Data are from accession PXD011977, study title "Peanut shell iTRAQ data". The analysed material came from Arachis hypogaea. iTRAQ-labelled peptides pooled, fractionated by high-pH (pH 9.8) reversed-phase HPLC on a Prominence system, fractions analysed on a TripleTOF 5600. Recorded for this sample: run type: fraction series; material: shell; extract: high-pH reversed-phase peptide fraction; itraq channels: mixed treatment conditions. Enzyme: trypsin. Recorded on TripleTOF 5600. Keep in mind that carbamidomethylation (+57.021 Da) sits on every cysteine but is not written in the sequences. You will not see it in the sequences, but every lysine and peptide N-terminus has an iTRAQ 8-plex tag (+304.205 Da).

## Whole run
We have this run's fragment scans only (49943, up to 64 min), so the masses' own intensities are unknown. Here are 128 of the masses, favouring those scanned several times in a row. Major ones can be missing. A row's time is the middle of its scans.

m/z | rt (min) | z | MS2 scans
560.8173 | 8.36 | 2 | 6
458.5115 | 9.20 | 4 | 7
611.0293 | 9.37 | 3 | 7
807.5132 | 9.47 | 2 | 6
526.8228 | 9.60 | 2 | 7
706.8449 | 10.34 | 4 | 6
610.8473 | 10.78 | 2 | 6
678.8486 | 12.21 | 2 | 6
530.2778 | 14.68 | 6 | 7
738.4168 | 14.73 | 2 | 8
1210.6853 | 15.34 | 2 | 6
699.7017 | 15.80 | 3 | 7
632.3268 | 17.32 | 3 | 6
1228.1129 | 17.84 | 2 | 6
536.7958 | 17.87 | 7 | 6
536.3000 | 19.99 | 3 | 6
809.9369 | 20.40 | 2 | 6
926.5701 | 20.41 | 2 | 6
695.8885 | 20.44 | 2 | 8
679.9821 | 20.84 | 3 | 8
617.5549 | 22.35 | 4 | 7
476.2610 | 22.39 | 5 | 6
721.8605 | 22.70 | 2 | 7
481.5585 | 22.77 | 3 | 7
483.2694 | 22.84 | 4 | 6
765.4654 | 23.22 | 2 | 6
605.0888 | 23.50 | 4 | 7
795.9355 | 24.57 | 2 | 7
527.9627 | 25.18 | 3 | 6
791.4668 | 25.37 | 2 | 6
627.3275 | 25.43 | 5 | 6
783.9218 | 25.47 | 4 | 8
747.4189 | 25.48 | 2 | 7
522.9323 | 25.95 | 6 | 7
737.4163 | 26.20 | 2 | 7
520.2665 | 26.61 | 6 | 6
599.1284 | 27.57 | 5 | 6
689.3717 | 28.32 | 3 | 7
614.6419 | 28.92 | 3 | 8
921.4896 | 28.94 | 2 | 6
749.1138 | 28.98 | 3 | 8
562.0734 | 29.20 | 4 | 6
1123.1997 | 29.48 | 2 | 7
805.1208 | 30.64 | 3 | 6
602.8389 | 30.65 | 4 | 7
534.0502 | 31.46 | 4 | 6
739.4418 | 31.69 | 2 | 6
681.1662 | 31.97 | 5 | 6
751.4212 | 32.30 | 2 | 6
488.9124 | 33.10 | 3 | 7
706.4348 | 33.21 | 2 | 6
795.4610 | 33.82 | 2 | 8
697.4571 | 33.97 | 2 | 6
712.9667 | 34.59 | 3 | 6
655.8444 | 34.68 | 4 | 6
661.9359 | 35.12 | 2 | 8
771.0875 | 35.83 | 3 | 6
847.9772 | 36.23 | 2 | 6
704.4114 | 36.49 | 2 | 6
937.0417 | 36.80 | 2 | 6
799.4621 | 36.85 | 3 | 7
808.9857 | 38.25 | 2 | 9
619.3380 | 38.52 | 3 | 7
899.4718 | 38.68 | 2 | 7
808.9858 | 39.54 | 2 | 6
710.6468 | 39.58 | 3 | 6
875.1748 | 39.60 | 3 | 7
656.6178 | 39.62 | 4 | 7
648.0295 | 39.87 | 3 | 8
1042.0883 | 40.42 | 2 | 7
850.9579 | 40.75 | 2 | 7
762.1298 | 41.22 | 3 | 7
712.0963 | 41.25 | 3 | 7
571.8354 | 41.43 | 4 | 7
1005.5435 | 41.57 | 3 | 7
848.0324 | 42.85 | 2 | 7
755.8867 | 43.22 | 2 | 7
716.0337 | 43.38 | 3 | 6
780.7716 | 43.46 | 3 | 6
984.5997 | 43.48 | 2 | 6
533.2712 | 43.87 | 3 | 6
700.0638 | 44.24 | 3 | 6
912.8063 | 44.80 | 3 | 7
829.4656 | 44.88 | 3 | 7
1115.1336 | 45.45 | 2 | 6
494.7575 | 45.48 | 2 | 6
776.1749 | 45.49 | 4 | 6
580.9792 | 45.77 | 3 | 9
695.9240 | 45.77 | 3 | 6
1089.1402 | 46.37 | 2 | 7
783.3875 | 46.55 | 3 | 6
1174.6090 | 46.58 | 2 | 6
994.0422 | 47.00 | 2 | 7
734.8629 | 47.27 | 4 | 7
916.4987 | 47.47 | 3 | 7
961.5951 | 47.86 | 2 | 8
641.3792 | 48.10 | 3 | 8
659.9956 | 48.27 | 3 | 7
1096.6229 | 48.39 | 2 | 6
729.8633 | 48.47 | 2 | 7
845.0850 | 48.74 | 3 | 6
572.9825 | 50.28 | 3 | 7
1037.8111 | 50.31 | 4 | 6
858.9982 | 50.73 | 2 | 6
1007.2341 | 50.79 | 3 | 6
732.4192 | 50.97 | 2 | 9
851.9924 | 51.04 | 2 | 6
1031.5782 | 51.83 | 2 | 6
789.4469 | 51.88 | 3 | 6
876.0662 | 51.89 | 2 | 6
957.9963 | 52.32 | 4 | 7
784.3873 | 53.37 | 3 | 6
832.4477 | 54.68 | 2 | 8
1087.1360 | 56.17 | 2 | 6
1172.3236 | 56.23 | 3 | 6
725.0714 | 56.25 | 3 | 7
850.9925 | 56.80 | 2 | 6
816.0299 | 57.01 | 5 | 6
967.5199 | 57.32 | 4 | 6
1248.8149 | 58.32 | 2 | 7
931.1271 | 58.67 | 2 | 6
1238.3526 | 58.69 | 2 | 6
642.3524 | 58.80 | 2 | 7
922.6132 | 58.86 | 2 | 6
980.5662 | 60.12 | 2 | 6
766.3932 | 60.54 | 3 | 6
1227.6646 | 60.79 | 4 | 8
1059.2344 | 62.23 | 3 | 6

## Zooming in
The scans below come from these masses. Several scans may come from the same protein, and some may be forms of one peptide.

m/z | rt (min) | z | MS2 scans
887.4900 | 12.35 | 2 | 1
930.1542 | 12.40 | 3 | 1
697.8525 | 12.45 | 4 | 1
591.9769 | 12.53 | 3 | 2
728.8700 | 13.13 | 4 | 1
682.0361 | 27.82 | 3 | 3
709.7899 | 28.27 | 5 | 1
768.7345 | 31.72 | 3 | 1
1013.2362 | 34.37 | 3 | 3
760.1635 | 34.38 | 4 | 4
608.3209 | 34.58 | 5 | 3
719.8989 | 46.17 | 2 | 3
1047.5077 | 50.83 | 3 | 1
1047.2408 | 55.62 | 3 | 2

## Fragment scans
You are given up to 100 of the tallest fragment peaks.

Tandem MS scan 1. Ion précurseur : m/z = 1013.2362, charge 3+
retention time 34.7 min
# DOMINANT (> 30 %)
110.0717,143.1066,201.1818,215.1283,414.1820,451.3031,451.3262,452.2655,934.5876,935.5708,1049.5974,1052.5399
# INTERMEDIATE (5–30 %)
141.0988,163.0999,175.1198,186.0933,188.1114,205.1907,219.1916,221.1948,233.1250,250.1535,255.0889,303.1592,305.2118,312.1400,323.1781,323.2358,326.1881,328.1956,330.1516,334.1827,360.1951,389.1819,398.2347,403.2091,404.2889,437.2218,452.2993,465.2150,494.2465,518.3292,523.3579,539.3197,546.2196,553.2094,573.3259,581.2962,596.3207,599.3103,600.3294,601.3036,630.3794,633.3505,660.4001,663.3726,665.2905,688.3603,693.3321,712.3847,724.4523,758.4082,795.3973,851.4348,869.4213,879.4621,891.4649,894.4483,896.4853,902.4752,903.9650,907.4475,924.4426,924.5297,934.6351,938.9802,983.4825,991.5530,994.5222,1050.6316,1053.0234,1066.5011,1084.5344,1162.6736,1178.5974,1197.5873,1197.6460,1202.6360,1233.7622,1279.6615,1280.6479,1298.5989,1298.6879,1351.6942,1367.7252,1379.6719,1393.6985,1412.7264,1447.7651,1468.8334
Matched peaks:
m/z 451.3262: y1
m/z 724.4523: y4
m/z 934.5876: y6
m/z 1049.5974: y7
m/z 539.3197: b2
m/z 869.4213: b5
m/z 983.4825: b6
m/z 1084.5344: b7
m/z 1197.5873: b8
m/z 1052.5399: b17^2+
m/z 1197.6460: y20-H2O^2+
m/z 851.4348: b5-H2O
m/z 1066.5011: b7-H2O
m/z 1280.6479: b9-H2O
m/z 894.4483: b14-NH3^2+
m/z 110.0717: Imm-H
m/z 305.2118: intact tag
Candidates, best first:
1. FSSNENTLTLGAQHALDPLTTAK, probability 0.90

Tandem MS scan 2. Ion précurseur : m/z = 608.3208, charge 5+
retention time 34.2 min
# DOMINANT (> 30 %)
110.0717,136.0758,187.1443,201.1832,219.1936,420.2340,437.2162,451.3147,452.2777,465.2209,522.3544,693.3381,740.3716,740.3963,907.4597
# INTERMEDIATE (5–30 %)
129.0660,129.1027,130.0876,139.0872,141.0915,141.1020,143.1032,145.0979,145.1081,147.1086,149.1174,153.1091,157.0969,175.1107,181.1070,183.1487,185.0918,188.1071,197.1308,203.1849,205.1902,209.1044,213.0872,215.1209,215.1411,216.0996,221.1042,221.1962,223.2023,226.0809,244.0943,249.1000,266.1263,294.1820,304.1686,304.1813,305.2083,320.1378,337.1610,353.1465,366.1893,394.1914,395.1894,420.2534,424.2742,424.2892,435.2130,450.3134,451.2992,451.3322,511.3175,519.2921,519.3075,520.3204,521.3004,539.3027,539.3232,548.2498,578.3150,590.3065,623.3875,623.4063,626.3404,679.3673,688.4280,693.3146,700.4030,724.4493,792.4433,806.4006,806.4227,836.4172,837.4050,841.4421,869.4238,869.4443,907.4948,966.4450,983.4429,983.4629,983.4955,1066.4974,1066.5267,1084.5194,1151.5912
Same neutral mass as scan 1, in a different charge state and at about the same time. Recurring here: that scan's b2, b5, b6, b7, y1 and y4.
Matched peaks:
m/z 451.3147: y1
m/z 522.3544: y2
m/z 623.4063: y3
m/z 724.4493: y4
m/z 452.2777: b1
m/z 539.3232: b2
m/z 626.3404: b3
m/z 740.3963: b4
m/z 869.4238: b5
m/z 983.4629: b6
m/z 1084.5194: b7
m/z 521.3004: b2-H2O
m/z 966.4450: b6-NH3
m/z 1066.4974: b7-H2O
m/z 424.2892: a1
m/z 511.3175: a2
m/z 337.1610: int AQH
m/z 437.2162: int HALD
m/z 110.0717: Imm-H
Candidates, best first:
1. FSSNENTLTLGAQHALDPLTTAK, probability 0.99

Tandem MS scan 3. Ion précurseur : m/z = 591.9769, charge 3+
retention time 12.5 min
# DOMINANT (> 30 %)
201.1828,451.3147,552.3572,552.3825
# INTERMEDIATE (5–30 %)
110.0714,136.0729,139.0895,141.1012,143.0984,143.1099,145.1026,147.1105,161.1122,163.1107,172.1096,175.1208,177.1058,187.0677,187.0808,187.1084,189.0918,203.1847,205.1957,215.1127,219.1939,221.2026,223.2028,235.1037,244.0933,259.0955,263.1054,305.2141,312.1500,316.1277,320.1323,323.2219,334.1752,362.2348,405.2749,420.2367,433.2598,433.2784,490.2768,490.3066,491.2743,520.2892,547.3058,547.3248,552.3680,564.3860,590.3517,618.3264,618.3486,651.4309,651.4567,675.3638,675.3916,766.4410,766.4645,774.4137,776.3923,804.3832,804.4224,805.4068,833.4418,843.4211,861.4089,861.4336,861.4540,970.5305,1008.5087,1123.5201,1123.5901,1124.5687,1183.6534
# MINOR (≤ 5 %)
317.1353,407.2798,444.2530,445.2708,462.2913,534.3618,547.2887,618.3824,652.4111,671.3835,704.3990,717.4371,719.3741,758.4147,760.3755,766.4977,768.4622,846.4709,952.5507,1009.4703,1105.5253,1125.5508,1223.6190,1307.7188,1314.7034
Matched peaks:
m/z 451.3147: y1
m/z 552.3680: y2
m/z 651.4309: y3
m/z 766.4645: y4
m/z 362.2348: b1
m/z 433.2784: b2
m/z 547.3058: b4
m/z 618.3486: b5
m/z 675.3638: b6
m/z 804.4224: b7
m/z 861.4336: b8
m/z 1008.5087: b9
m/z 1123.5201: b10
m/z 534.3618: y2-H2O
m/z 952.5507: y6-H2O
m/z 843.4211: b8-H2O
m/z 1105.5253: b10-H2O
m/z 405.2749: a2
m/z 462.2913: a3
m/z 590.3517: a5
m/z 833.4418: a8
m/z 244.0933: int GEG
m/z 305.2141: intact tag
Candidates, best first:
1. GAGGAGEGFDVTK, probability 0.99

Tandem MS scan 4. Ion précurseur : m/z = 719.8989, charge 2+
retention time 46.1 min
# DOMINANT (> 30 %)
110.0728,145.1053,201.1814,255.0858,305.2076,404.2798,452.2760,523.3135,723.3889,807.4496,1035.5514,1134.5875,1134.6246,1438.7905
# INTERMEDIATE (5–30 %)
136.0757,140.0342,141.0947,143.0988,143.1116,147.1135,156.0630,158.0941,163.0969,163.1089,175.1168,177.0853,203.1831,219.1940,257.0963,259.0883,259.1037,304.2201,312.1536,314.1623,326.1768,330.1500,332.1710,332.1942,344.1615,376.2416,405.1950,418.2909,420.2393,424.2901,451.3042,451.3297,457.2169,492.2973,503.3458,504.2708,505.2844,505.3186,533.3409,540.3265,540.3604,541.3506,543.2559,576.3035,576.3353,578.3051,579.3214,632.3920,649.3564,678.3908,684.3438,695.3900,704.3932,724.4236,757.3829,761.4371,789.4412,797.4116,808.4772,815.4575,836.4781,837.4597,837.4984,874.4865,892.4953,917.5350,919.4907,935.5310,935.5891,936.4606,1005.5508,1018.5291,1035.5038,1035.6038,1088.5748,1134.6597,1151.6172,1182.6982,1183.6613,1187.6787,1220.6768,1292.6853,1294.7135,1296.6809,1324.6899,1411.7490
Matched peaks:
m/z 175.1168: y1
m/z 492.2973: y4
m/z 579.3214: y5
m/z 678.3908: y6
m/z 807.4496: y7
m/z 936.4606: y8
m/z 1035.5514: y9
m/z 404.2798: b1
m/z 503.3458: b2
m/z 632.3920: b3
m/z 761.4371: b4
m/z 1151.6172: b8
m/z 158.0941: y1-NH3
m/z 1018.5291: y9-NH3
Candidates, best first:
1. VVEEVSGFLR, probability 0.99

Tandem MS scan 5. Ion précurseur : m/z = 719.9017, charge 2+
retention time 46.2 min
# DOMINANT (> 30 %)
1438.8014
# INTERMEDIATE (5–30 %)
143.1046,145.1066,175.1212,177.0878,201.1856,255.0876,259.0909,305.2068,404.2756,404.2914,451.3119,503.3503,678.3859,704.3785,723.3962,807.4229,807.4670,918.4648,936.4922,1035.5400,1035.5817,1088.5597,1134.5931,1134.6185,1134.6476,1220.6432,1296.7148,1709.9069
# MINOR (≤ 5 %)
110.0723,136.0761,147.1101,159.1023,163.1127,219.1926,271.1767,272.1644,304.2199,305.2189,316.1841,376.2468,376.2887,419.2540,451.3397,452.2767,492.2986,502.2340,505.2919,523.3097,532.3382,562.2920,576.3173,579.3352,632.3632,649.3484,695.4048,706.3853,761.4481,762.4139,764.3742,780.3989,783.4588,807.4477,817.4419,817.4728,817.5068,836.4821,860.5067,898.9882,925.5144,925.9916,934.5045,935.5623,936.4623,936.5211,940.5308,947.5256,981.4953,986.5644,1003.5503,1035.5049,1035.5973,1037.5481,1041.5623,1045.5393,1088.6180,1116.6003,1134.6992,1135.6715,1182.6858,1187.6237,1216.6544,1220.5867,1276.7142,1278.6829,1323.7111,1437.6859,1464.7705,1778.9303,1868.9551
The same precursor as scan 4 and at about the same time. Shared peaks include scan 4's b2, b4, y1, y4, y5, y6, y7 and y9.
Matched peaks:
m/z 175.1212: y1
m/z 492.2986: y4
m/z 579.3352: y5
m/z 678.3859: y6
m/z 807.4477: y7
m/z 936.4922: y8
m/z 1035.5400: y9
m/z 404.2756: b1
m/z 503.3503: b2
m/z 761.4481: b4
m/z 860.5067: b5
m/z 947.5256: b6
m/z 271.1767: y2-NH3
m/z 562.2920: y5-NH3
m/z 918.4648: y8-H2O
m/z 986.5644: b7-H2O
m/z 376.2887: a1
Candidates, best first:
1. VVEEVSGFLR, probability 0.99

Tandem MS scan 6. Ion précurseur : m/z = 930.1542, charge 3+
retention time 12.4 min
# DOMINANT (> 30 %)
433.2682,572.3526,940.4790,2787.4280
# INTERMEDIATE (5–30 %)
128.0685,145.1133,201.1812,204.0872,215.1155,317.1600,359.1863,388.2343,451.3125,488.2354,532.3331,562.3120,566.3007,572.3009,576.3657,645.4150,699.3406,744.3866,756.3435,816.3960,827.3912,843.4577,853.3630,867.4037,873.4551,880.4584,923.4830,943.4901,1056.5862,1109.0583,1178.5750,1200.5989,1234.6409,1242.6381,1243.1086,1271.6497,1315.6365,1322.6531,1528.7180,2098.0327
Matched peaks:
m/z 388.2343: y4
m/z 572.3526: y6
m/z 744.3866: y8
m/z 943.4901: y10
m/z 1056.5862: y11
m/z 1271.6497: y13
m/z 2098.0327: y21
m/z 1178.5750: y23^2+
m/z 433.2682: b1
m/z 562.3120: b2
m/z 923.4830: b14^2+
m/z 1109.0583: b18^2+
m/z 215.1155: y2-NH3
m/z 1200.5989: b8-NH3
Candidates, best first:
1. QEESEGRPTQASQLAQGDAIGVGR, probability 0.90

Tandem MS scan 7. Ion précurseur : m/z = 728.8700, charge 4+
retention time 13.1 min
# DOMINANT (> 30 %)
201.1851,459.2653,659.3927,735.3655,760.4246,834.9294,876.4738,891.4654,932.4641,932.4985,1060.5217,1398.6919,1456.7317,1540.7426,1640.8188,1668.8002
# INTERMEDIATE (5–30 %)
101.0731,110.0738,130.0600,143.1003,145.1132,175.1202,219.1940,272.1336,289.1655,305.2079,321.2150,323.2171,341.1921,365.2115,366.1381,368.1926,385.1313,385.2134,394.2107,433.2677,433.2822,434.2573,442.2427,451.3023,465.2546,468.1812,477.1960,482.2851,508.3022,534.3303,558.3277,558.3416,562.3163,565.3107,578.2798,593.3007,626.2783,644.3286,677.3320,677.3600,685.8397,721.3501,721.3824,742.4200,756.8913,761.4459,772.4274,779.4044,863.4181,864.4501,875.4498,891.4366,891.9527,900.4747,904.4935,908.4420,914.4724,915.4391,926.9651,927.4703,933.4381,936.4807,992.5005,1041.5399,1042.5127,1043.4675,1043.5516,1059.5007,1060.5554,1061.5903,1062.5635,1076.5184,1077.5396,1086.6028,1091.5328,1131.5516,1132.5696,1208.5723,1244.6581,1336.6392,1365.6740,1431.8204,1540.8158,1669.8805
Matched peaks:
m/z 175.1202: y1
m/z 289.1655: y2
m/z 459.2653: y4
m/z 558.3416: y5
m/z 659.3927: y6
m/z 760.4246: y7
m/z 875.4498: y8
m/z 932.4641: y9
m/z 1060.5217: y10
m/z 1244.6581: y12
m/z 433.2677: b1
m/z 562.3163: b2
m/z 677.3320: b3
m/z 863.4181: b5
m/z 1076.5184: b7
m/z 1398.6919: b10
m/z 735.3655: b11^2+
m/z 1540.7426: b12
m/z 1668.8002: b13
m/z 834.9294: b13^2+
m/z 891.4654: b14^2+
m/z 926.9651: b15^2+
m/z 272.1336: y2-NH3
m/z 385.2134: y3-NH3
m/z 442.2427: y4-NH3
m/z 742.4200: y7-H2O
m/z 914.4724: y9-H2O
m/z 915.4391: y9-NH3
m/z 1042.5127: y10-H2O
m/z 1059.5007: b7-NH3
m/z 578.2798: b8-H2O^2+
m/z 1640.8188: a13
m/z 1456.7317: precursor^2+
m/z 368.1926: int PQAA
m/z 593.3007: int PPQAAQ
m/z 927.4703: b15^2+ isotope
Candidates, best first:
1. QEDGEGRPPQAAQLAQGDTTVGINR, probability 0.99

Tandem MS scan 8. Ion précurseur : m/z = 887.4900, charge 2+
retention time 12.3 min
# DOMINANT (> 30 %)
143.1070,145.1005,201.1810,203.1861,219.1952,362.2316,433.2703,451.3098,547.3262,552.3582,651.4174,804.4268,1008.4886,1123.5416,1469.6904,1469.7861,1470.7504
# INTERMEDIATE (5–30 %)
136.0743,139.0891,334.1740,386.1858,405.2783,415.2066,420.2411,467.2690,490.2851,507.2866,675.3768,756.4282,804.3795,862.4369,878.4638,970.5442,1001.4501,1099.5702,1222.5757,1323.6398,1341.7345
Same neutral mass as scan 3, at another charge and at about the same time. The peaks in common include that scan's b2, b6, b7, b9, b10, y1, y2 and y3.
Matched peaks:
m/z 451.3098: y1
m/z 552.3582: y2
m/z 651.4174: y3
m/z 970.5442: y6
m/z 1099.5702: y7
m/z 362.2316: b1
m/z 433.2703: b2
m/z 490.2851: b3
m/z 675.3768: b6
m/z 804.4268: b7
m/z 1008.4886: b9
m/z 1123.5416: b10
m/z 1222.5757: b11
m/z 1323.6398: b12
m/z 405.2783: a2
m/z 878.4638: precursor-H2O^2+
Candidates, best first:
1. GAGGAGEGFDVTK, probability 0.99

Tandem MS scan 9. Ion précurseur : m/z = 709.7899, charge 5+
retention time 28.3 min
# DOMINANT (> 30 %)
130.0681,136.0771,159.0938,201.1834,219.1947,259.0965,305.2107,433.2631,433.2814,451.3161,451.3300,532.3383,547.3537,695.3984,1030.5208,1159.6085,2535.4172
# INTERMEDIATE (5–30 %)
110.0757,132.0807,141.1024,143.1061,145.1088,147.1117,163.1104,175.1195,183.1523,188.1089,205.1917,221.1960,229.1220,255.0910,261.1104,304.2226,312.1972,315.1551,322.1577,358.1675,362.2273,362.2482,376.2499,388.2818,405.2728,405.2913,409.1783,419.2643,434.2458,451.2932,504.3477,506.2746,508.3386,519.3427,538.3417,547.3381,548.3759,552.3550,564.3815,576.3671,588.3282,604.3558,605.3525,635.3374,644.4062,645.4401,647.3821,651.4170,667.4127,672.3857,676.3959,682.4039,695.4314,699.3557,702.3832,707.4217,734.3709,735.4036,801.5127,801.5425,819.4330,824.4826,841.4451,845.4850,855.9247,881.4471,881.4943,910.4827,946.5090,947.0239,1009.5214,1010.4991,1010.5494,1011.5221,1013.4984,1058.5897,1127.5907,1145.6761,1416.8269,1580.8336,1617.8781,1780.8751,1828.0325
Matched peaks:
m/z 451.3161: y1
m/z 548.3759: y2
m/z 801.5127: y4
m/z 734.3709: y9^2+
m/z 1580.8336: y10
m/z 841.4451: y11^2+
m/z 946.5090: y13^2+
m/z 2535.4172: y16
m/z 362.2273: b1
m/z 433.2631: b2
m/z 532.3383: b3
m/z 695.3984: b4
m/z 881.4943: b5
m/z 702.3832: y9-CH4SO^2+
m/z 1617.8781: y11-CH4SO
m/z 405.2728: a2
m/z 504.3477: a3
m/z 136.0771: Imm-Y
m/z 159.0938: Imm-W
m/z 305.2107: intact tag
Candidates, best first:
1. GAVYWEPNKPLTIEEFNM[Oxidation]PRPK, probability 0.99

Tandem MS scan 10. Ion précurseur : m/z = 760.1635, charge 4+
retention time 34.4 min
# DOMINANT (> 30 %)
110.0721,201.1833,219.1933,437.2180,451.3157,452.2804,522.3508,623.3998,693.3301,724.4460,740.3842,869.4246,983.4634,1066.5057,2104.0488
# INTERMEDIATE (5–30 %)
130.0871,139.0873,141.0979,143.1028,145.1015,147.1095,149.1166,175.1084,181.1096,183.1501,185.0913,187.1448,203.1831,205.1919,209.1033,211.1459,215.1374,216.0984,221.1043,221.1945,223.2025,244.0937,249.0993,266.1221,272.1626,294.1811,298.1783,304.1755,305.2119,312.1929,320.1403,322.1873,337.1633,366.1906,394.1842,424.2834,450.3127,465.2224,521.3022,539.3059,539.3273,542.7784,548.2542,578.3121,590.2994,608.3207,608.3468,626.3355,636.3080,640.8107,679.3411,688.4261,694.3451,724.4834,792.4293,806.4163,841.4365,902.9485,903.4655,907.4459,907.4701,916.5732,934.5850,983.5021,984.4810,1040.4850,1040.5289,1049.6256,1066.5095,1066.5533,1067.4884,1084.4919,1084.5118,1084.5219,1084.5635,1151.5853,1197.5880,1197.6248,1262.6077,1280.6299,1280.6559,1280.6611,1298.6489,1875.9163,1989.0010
Same neutral mass as scan 2, in a different charge state and at about the same time. Recurring here: scan 2's b4, b5, b6, b7, y1, y2, y3 and y4.
Matched peaks:
m/z 451.3157: y1
m/z 522.3508: y2
m/z 623.3998: y3
m/z 724.4460: y4
m/z 934.5850: y6
m/z 1049.6256: y7
m/z 452.2804: b1
m/z 539.3059: b2
m/z 626.3355: b3
m/z 740.3842: b4
m/z 869.4246: b5
m/z 983.4634: b6
m/z 1084.5219: b7
m/z 1197.5880: b8
m/z 1298.6489: b9
m/z 902.9485: b14^2+
m/z 1875.9163: b15
m/z 1989.0010: b16
m/z 2104.0488: b17
m/z 916.5732: y6-H2O
m/z 1197.6248: y20-H2O^2+
m/z 521.3022: b2-H2O
m/z 608.3207: b3-H2O
m/z 1066.5095: b7-H2O
m/z 1067.4884: b7-NH3
m/z 1280.6299: b9-H2O
m/z 424.2834: a1
m/z 187.1448: int TL-CO
m/z 209.1033: int HA
m/z 215.1374: int TL
m/z 216.0984: int NT
m/z 266.1221: int QH
m/z 322.1873: int HAL
m/z 110.0721: Imm-H
m/z 305.2119: intact tag
Candidates, best first:
1. FSSNENTLTLGAQHALDPLTTAK, probability 0.99

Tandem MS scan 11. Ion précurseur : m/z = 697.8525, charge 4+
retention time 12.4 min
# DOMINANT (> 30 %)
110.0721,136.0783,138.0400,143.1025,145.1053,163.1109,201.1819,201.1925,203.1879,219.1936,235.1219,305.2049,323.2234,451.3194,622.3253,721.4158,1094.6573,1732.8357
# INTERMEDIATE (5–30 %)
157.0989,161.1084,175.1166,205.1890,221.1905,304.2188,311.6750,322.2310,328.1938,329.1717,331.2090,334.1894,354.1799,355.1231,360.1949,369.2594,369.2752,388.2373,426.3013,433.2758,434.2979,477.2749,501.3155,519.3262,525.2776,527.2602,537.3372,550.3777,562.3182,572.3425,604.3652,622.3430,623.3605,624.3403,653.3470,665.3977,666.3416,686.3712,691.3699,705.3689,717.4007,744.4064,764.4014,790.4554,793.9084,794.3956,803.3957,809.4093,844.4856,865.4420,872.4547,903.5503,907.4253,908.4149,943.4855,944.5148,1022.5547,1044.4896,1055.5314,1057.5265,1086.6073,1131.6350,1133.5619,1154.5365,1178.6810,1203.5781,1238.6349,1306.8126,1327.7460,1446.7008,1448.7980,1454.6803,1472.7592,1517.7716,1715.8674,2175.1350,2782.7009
Same neutral mass as scan 6, at another charge and at about the same time. The peaks in common include that scan's b1, b2, y4, y6 and y10.
Matched peaks:
m/z 175.1166: y1
m/z 331.2090: y3
m/z 388.2373: y4
m/z 501.3155: y5
m/z 572.3425: y6
m/z 744.4064: y8
m/z 872.4547: y9
m/z 943.4855: y10
m/z 433.2758: b1
m/z 562.3182: b2
m/z 691.3699: b3
m/z 907.4253: b5
m/z 1446.7008: b10
m/z 1517.7716: b11
m/z 1732.8357: b13
m/z 794.3956: b12-NH3^2+
Candidates, best first:
1. QEESEGRPTQASQLAQGDAIGVGR, probability 0.99

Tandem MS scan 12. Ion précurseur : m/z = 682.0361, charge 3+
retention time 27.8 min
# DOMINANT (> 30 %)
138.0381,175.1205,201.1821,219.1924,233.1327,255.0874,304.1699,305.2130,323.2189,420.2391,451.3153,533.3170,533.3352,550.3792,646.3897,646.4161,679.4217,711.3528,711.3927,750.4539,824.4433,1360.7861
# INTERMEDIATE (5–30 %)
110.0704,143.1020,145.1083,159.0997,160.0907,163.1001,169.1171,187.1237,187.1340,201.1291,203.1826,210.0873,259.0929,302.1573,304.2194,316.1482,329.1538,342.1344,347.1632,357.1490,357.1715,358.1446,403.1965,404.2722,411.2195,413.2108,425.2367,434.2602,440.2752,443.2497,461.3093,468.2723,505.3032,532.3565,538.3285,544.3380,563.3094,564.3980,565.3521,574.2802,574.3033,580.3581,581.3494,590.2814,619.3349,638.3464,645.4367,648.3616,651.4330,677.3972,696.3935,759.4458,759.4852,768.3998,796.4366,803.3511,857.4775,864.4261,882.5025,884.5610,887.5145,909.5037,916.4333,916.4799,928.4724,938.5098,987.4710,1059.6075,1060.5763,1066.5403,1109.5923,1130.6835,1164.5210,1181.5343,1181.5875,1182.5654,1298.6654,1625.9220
Matched peaks:
m/z 451.3153: y1
m/z 550.3792: y2
m/z 679.4217: y3
m/z 750.4539: y4
m/z 468.2723: b1
m/z 711.3528: b3
m/z 824.4433: b4
m/z 1066.5403: b6
m/z 1181.5875: b7
m/z 1164.5210: b7-NH3
m/z 440.2752: a1
m/z 305.2130: intact tag
Candidates, best first:
1. YNELNQDLAEVK, probability 0.99

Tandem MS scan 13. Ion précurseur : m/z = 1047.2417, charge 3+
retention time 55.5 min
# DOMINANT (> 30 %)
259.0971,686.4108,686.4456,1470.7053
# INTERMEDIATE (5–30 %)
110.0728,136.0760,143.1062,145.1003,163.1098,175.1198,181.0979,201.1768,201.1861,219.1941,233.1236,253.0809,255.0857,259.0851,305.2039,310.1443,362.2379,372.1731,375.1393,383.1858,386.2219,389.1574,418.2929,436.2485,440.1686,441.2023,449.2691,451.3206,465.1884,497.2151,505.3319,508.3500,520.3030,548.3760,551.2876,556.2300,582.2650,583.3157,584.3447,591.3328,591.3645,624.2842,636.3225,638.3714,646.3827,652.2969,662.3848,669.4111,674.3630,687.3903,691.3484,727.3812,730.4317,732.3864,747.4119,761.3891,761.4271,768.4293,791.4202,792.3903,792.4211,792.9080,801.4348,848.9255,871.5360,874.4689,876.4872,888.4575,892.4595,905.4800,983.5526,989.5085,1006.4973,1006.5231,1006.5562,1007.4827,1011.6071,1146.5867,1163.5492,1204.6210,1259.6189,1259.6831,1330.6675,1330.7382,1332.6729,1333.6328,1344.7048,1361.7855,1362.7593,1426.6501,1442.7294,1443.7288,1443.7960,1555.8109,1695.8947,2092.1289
Matched peaks:
m/z 175.1198: y1
m/z 686.4108: y6
m/z 801.4348: y7
m/z 1330.6675: y12
m/z 1443.7960: y13
m/z 362.2379: b1
m/z 449.2691: b2
m/z 520.3030: b3
m/z 591.3328: b4
m/z 662.3848: b5
m/z 791.4202: b6
m/z 892.4595: b7
m/z 1006.5231: b8
m/z 1204.6210: b10
m/z 1333.6328: b11
m/z 1470.7053: b12
m/z 792.3903: b13^2+
m/z 905.4800: b15^2+
m/z 874.4689: b7-H2O
m/z 372.1731: int LEE
m/z 110.0728: Imm-H
m/z 792.4211: b6 isotope
Candidates, best first:
1. GSAAAETNPTEHLLLALEESDPTSLLR, probability 0.99

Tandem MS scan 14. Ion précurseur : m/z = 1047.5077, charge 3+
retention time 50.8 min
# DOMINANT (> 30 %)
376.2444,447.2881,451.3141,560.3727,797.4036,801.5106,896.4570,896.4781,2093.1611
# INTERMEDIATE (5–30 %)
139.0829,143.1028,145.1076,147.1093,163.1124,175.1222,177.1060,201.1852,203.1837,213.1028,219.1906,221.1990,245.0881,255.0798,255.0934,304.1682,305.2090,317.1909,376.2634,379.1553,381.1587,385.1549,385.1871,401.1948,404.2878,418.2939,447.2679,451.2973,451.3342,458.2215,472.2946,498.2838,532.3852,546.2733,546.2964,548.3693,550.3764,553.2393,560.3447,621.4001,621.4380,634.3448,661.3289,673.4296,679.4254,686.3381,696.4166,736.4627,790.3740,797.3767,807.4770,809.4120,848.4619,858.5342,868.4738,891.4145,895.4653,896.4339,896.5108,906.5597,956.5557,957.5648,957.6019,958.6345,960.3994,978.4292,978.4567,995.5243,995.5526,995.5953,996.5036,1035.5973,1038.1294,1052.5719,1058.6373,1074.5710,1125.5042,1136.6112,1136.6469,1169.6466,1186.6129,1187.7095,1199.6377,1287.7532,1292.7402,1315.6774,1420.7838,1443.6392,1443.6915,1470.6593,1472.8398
Matched peaks:
m/z 175.1222: y1
m/z 304.1682: y2
m/z 546.2964: y4
m/z 661.3289: y5
m/z 790.3740: y6
m/z 891.4145: y7
m/z 978.4292: y8
m/z 1125.5042: y9
m/z 1470.6593: y12
m/z 404.2878: b1
m/z 634.3448: b3
m/z 797.4036: b4
m/z 896.4570: b5
m/z 995.5243: b6
m/z 1052.5719: b7
m/z 1199.6377: b8
m/z 1443.6915: b10
Candidates, best first:
1. VDDYVVGFDELGGTDEFSTEDLEER, probability 0.99
Another precursor seems to contribute: AAILQGVTEVADAVK, 2+, precursor 1047.15. Ions: b2 447.2881, b3 560.3727, y4 736.4627, y6 906.5597, b9 1187.7095, b12 1472.8398

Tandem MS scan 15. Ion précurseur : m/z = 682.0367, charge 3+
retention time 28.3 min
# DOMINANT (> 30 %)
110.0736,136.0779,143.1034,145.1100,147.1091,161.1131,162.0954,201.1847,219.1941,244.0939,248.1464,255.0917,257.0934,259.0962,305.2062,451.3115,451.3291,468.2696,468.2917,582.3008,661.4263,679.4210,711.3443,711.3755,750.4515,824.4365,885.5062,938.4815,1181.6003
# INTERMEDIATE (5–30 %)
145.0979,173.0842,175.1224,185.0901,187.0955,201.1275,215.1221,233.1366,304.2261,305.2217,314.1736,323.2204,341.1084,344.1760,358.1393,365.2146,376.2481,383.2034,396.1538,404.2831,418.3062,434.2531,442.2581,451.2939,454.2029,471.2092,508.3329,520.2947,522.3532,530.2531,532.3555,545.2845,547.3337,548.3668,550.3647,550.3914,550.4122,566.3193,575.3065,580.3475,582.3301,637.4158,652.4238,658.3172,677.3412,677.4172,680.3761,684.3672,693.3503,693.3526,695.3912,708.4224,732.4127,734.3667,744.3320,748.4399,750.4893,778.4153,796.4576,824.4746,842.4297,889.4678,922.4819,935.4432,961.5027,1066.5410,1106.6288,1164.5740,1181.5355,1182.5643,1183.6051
The same precursor as scan 12 and at about the same time. Shared peaks include that scan's b1, b4, b6, y1, y2, y3 and y4.
Matched peaks:
m/z 451.3115: y1
m/z 550.3914: y2
m/z 679.4210: y3
m/z 750.4515: y4
m/z 1106.6288: y7
m/z 468.2696: b1
m/z 582.3301: b2
m/z 711.3755: b3
m/z 824.4365: b4
m/z 938.4815: b5
m/z 1066.5410: b6
m/z 661.4263: y3-H2O
m/z 693.3503: b3-H2O
m/z 136.0779: Imm-Y
Candidates, best first:
1. YNELNQDLAEVK, probability 0.99

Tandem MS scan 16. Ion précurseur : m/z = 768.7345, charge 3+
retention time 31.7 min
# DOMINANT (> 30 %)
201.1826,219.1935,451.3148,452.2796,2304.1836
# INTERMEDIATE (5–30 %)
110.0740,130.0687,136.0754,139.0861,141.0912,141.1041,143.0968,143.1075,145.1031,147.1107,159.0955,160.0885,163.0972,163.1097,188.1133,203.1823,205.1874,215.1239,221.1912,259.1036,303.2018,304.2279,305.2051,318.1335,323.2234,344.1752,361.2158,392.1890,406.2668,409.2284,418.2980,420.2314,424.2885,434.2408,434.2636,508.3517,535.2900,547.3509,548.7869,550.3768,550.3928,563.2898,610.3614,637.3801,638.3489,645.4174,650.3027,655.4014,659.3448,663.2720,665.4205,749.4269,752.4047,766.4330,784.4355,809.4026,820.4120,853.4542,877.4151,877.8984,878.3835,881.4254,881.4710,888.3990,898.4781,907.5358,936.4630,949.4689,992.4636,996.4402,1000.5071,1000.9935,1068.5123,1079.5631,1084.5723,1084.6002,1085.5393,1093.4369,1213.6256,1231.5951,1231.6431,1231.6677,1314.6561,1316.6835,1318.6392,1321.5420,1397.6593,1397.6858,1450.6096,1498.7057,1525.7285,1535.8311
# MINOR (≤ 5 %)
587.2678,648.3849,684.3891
Matched peaks:
m/z 451.3148: y1
m/z 550.3928: y2
m/z 665.4205: y3
m/z 907.5358: y5
m/z 434.2636: b1
m/z 548.7869: b6^2+
m/z 1397.6593: b8
m/z 820.4120: b10^2+
m/z 877.8984: b11^2+
m/z 648.3849: y3-NH3
m/z 406.2668: a1
m/z 159.0955: Imm-W
Candidates, best first:
1. ETFEREWDELDVK, probability 0.90

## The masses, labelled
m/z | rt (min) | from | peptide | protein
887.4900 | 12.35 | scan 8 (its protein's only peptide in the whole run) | GAGGAGEGFDVTK | 60S ribosomal protein L6 (A0A444YQZ9) (rests on one peptide)
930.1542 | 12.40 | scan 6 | QEESEGRPTQASQLAQGDAIGVGR | Uncharacterized protein (A0A444YPI8)
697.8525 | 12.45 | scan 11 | QEESEGRPTQASQLAQGDAIGVGR | Uncharacterized protein (A0A444YPI8)
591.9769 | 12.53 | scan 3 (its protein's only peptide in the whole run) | GAGGAGEGFDVTK | 60S ribosomal protein L6 (A0A444YQZ9) (rests on one peptide)
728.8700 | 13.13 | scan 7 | QEDGEGRPPQAAQLAQGDTTVGINR | a variant or close relative of Uncharacterized protein (A0A444YPI8)
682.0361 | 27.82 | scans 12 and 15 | YNELNQDLAEVK | Nuclear matrix constituent protein 1-like protein (A0A444WP11)
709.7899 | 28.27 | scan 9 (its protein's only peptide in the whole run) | GAVYWEPNKPLTIEEFNM[Oxidation]PRPK | Enoyl reductase (ER) domain-containing protein (A0A445DSZ0) (rests on one peptide)
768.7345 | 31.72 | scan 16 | ETFEREWDELDVK | Nuclear matrix constituent protein 1-like protein (A0A444WP11)
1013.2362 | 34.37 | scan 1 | FSSNENTLTLGAQHALDPLTTAK | Mitochondrial outer membrane protein porin (A0A444ZQB7)
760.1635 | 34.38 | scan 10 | FSSNENTLTLGAQHALDPLTTAK | Mitochondrial outer membrane protein porin (A0A444ZQB7)
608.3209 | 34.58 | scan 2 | FSSNENTLTLGAQHALDPLTTAK | Mitochondrial outer membrane protein porin (A0A444ZQB7)
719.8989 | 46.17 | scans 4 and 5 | VVEEVSGFLR | Alpha/beta hydrolase fold-3 domain-containing protein (A0A445CUY6)
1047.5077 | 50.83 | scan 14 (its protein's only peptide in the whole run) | VDDYVVGFDELGGTDEFSTEDLEER | Thioredoxin domain-containing protein (A0A6B9VGN9) (rests on one peptide)
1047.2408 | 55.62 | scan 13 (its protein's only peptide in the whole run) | GSAAAETNPTEHLLLALEESDPTSLLR | Uncharacterized protein (A0A445BCG2) (rests on one peptide)

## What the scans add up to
- Scans 6, 7 and 11: 2 peptides of Uncharacterized protein (Ahy_B06g083261, A0A444YPI8) or of its close relatives.
- Scans 12, 15 and 16: 2 peptides of Nuclear matrix constituent protein 1-like protein (Ahy_Scaffold8g108475, A0A444WP11). These scans cover residues 88-99 and 523-535 of its 1192 residues.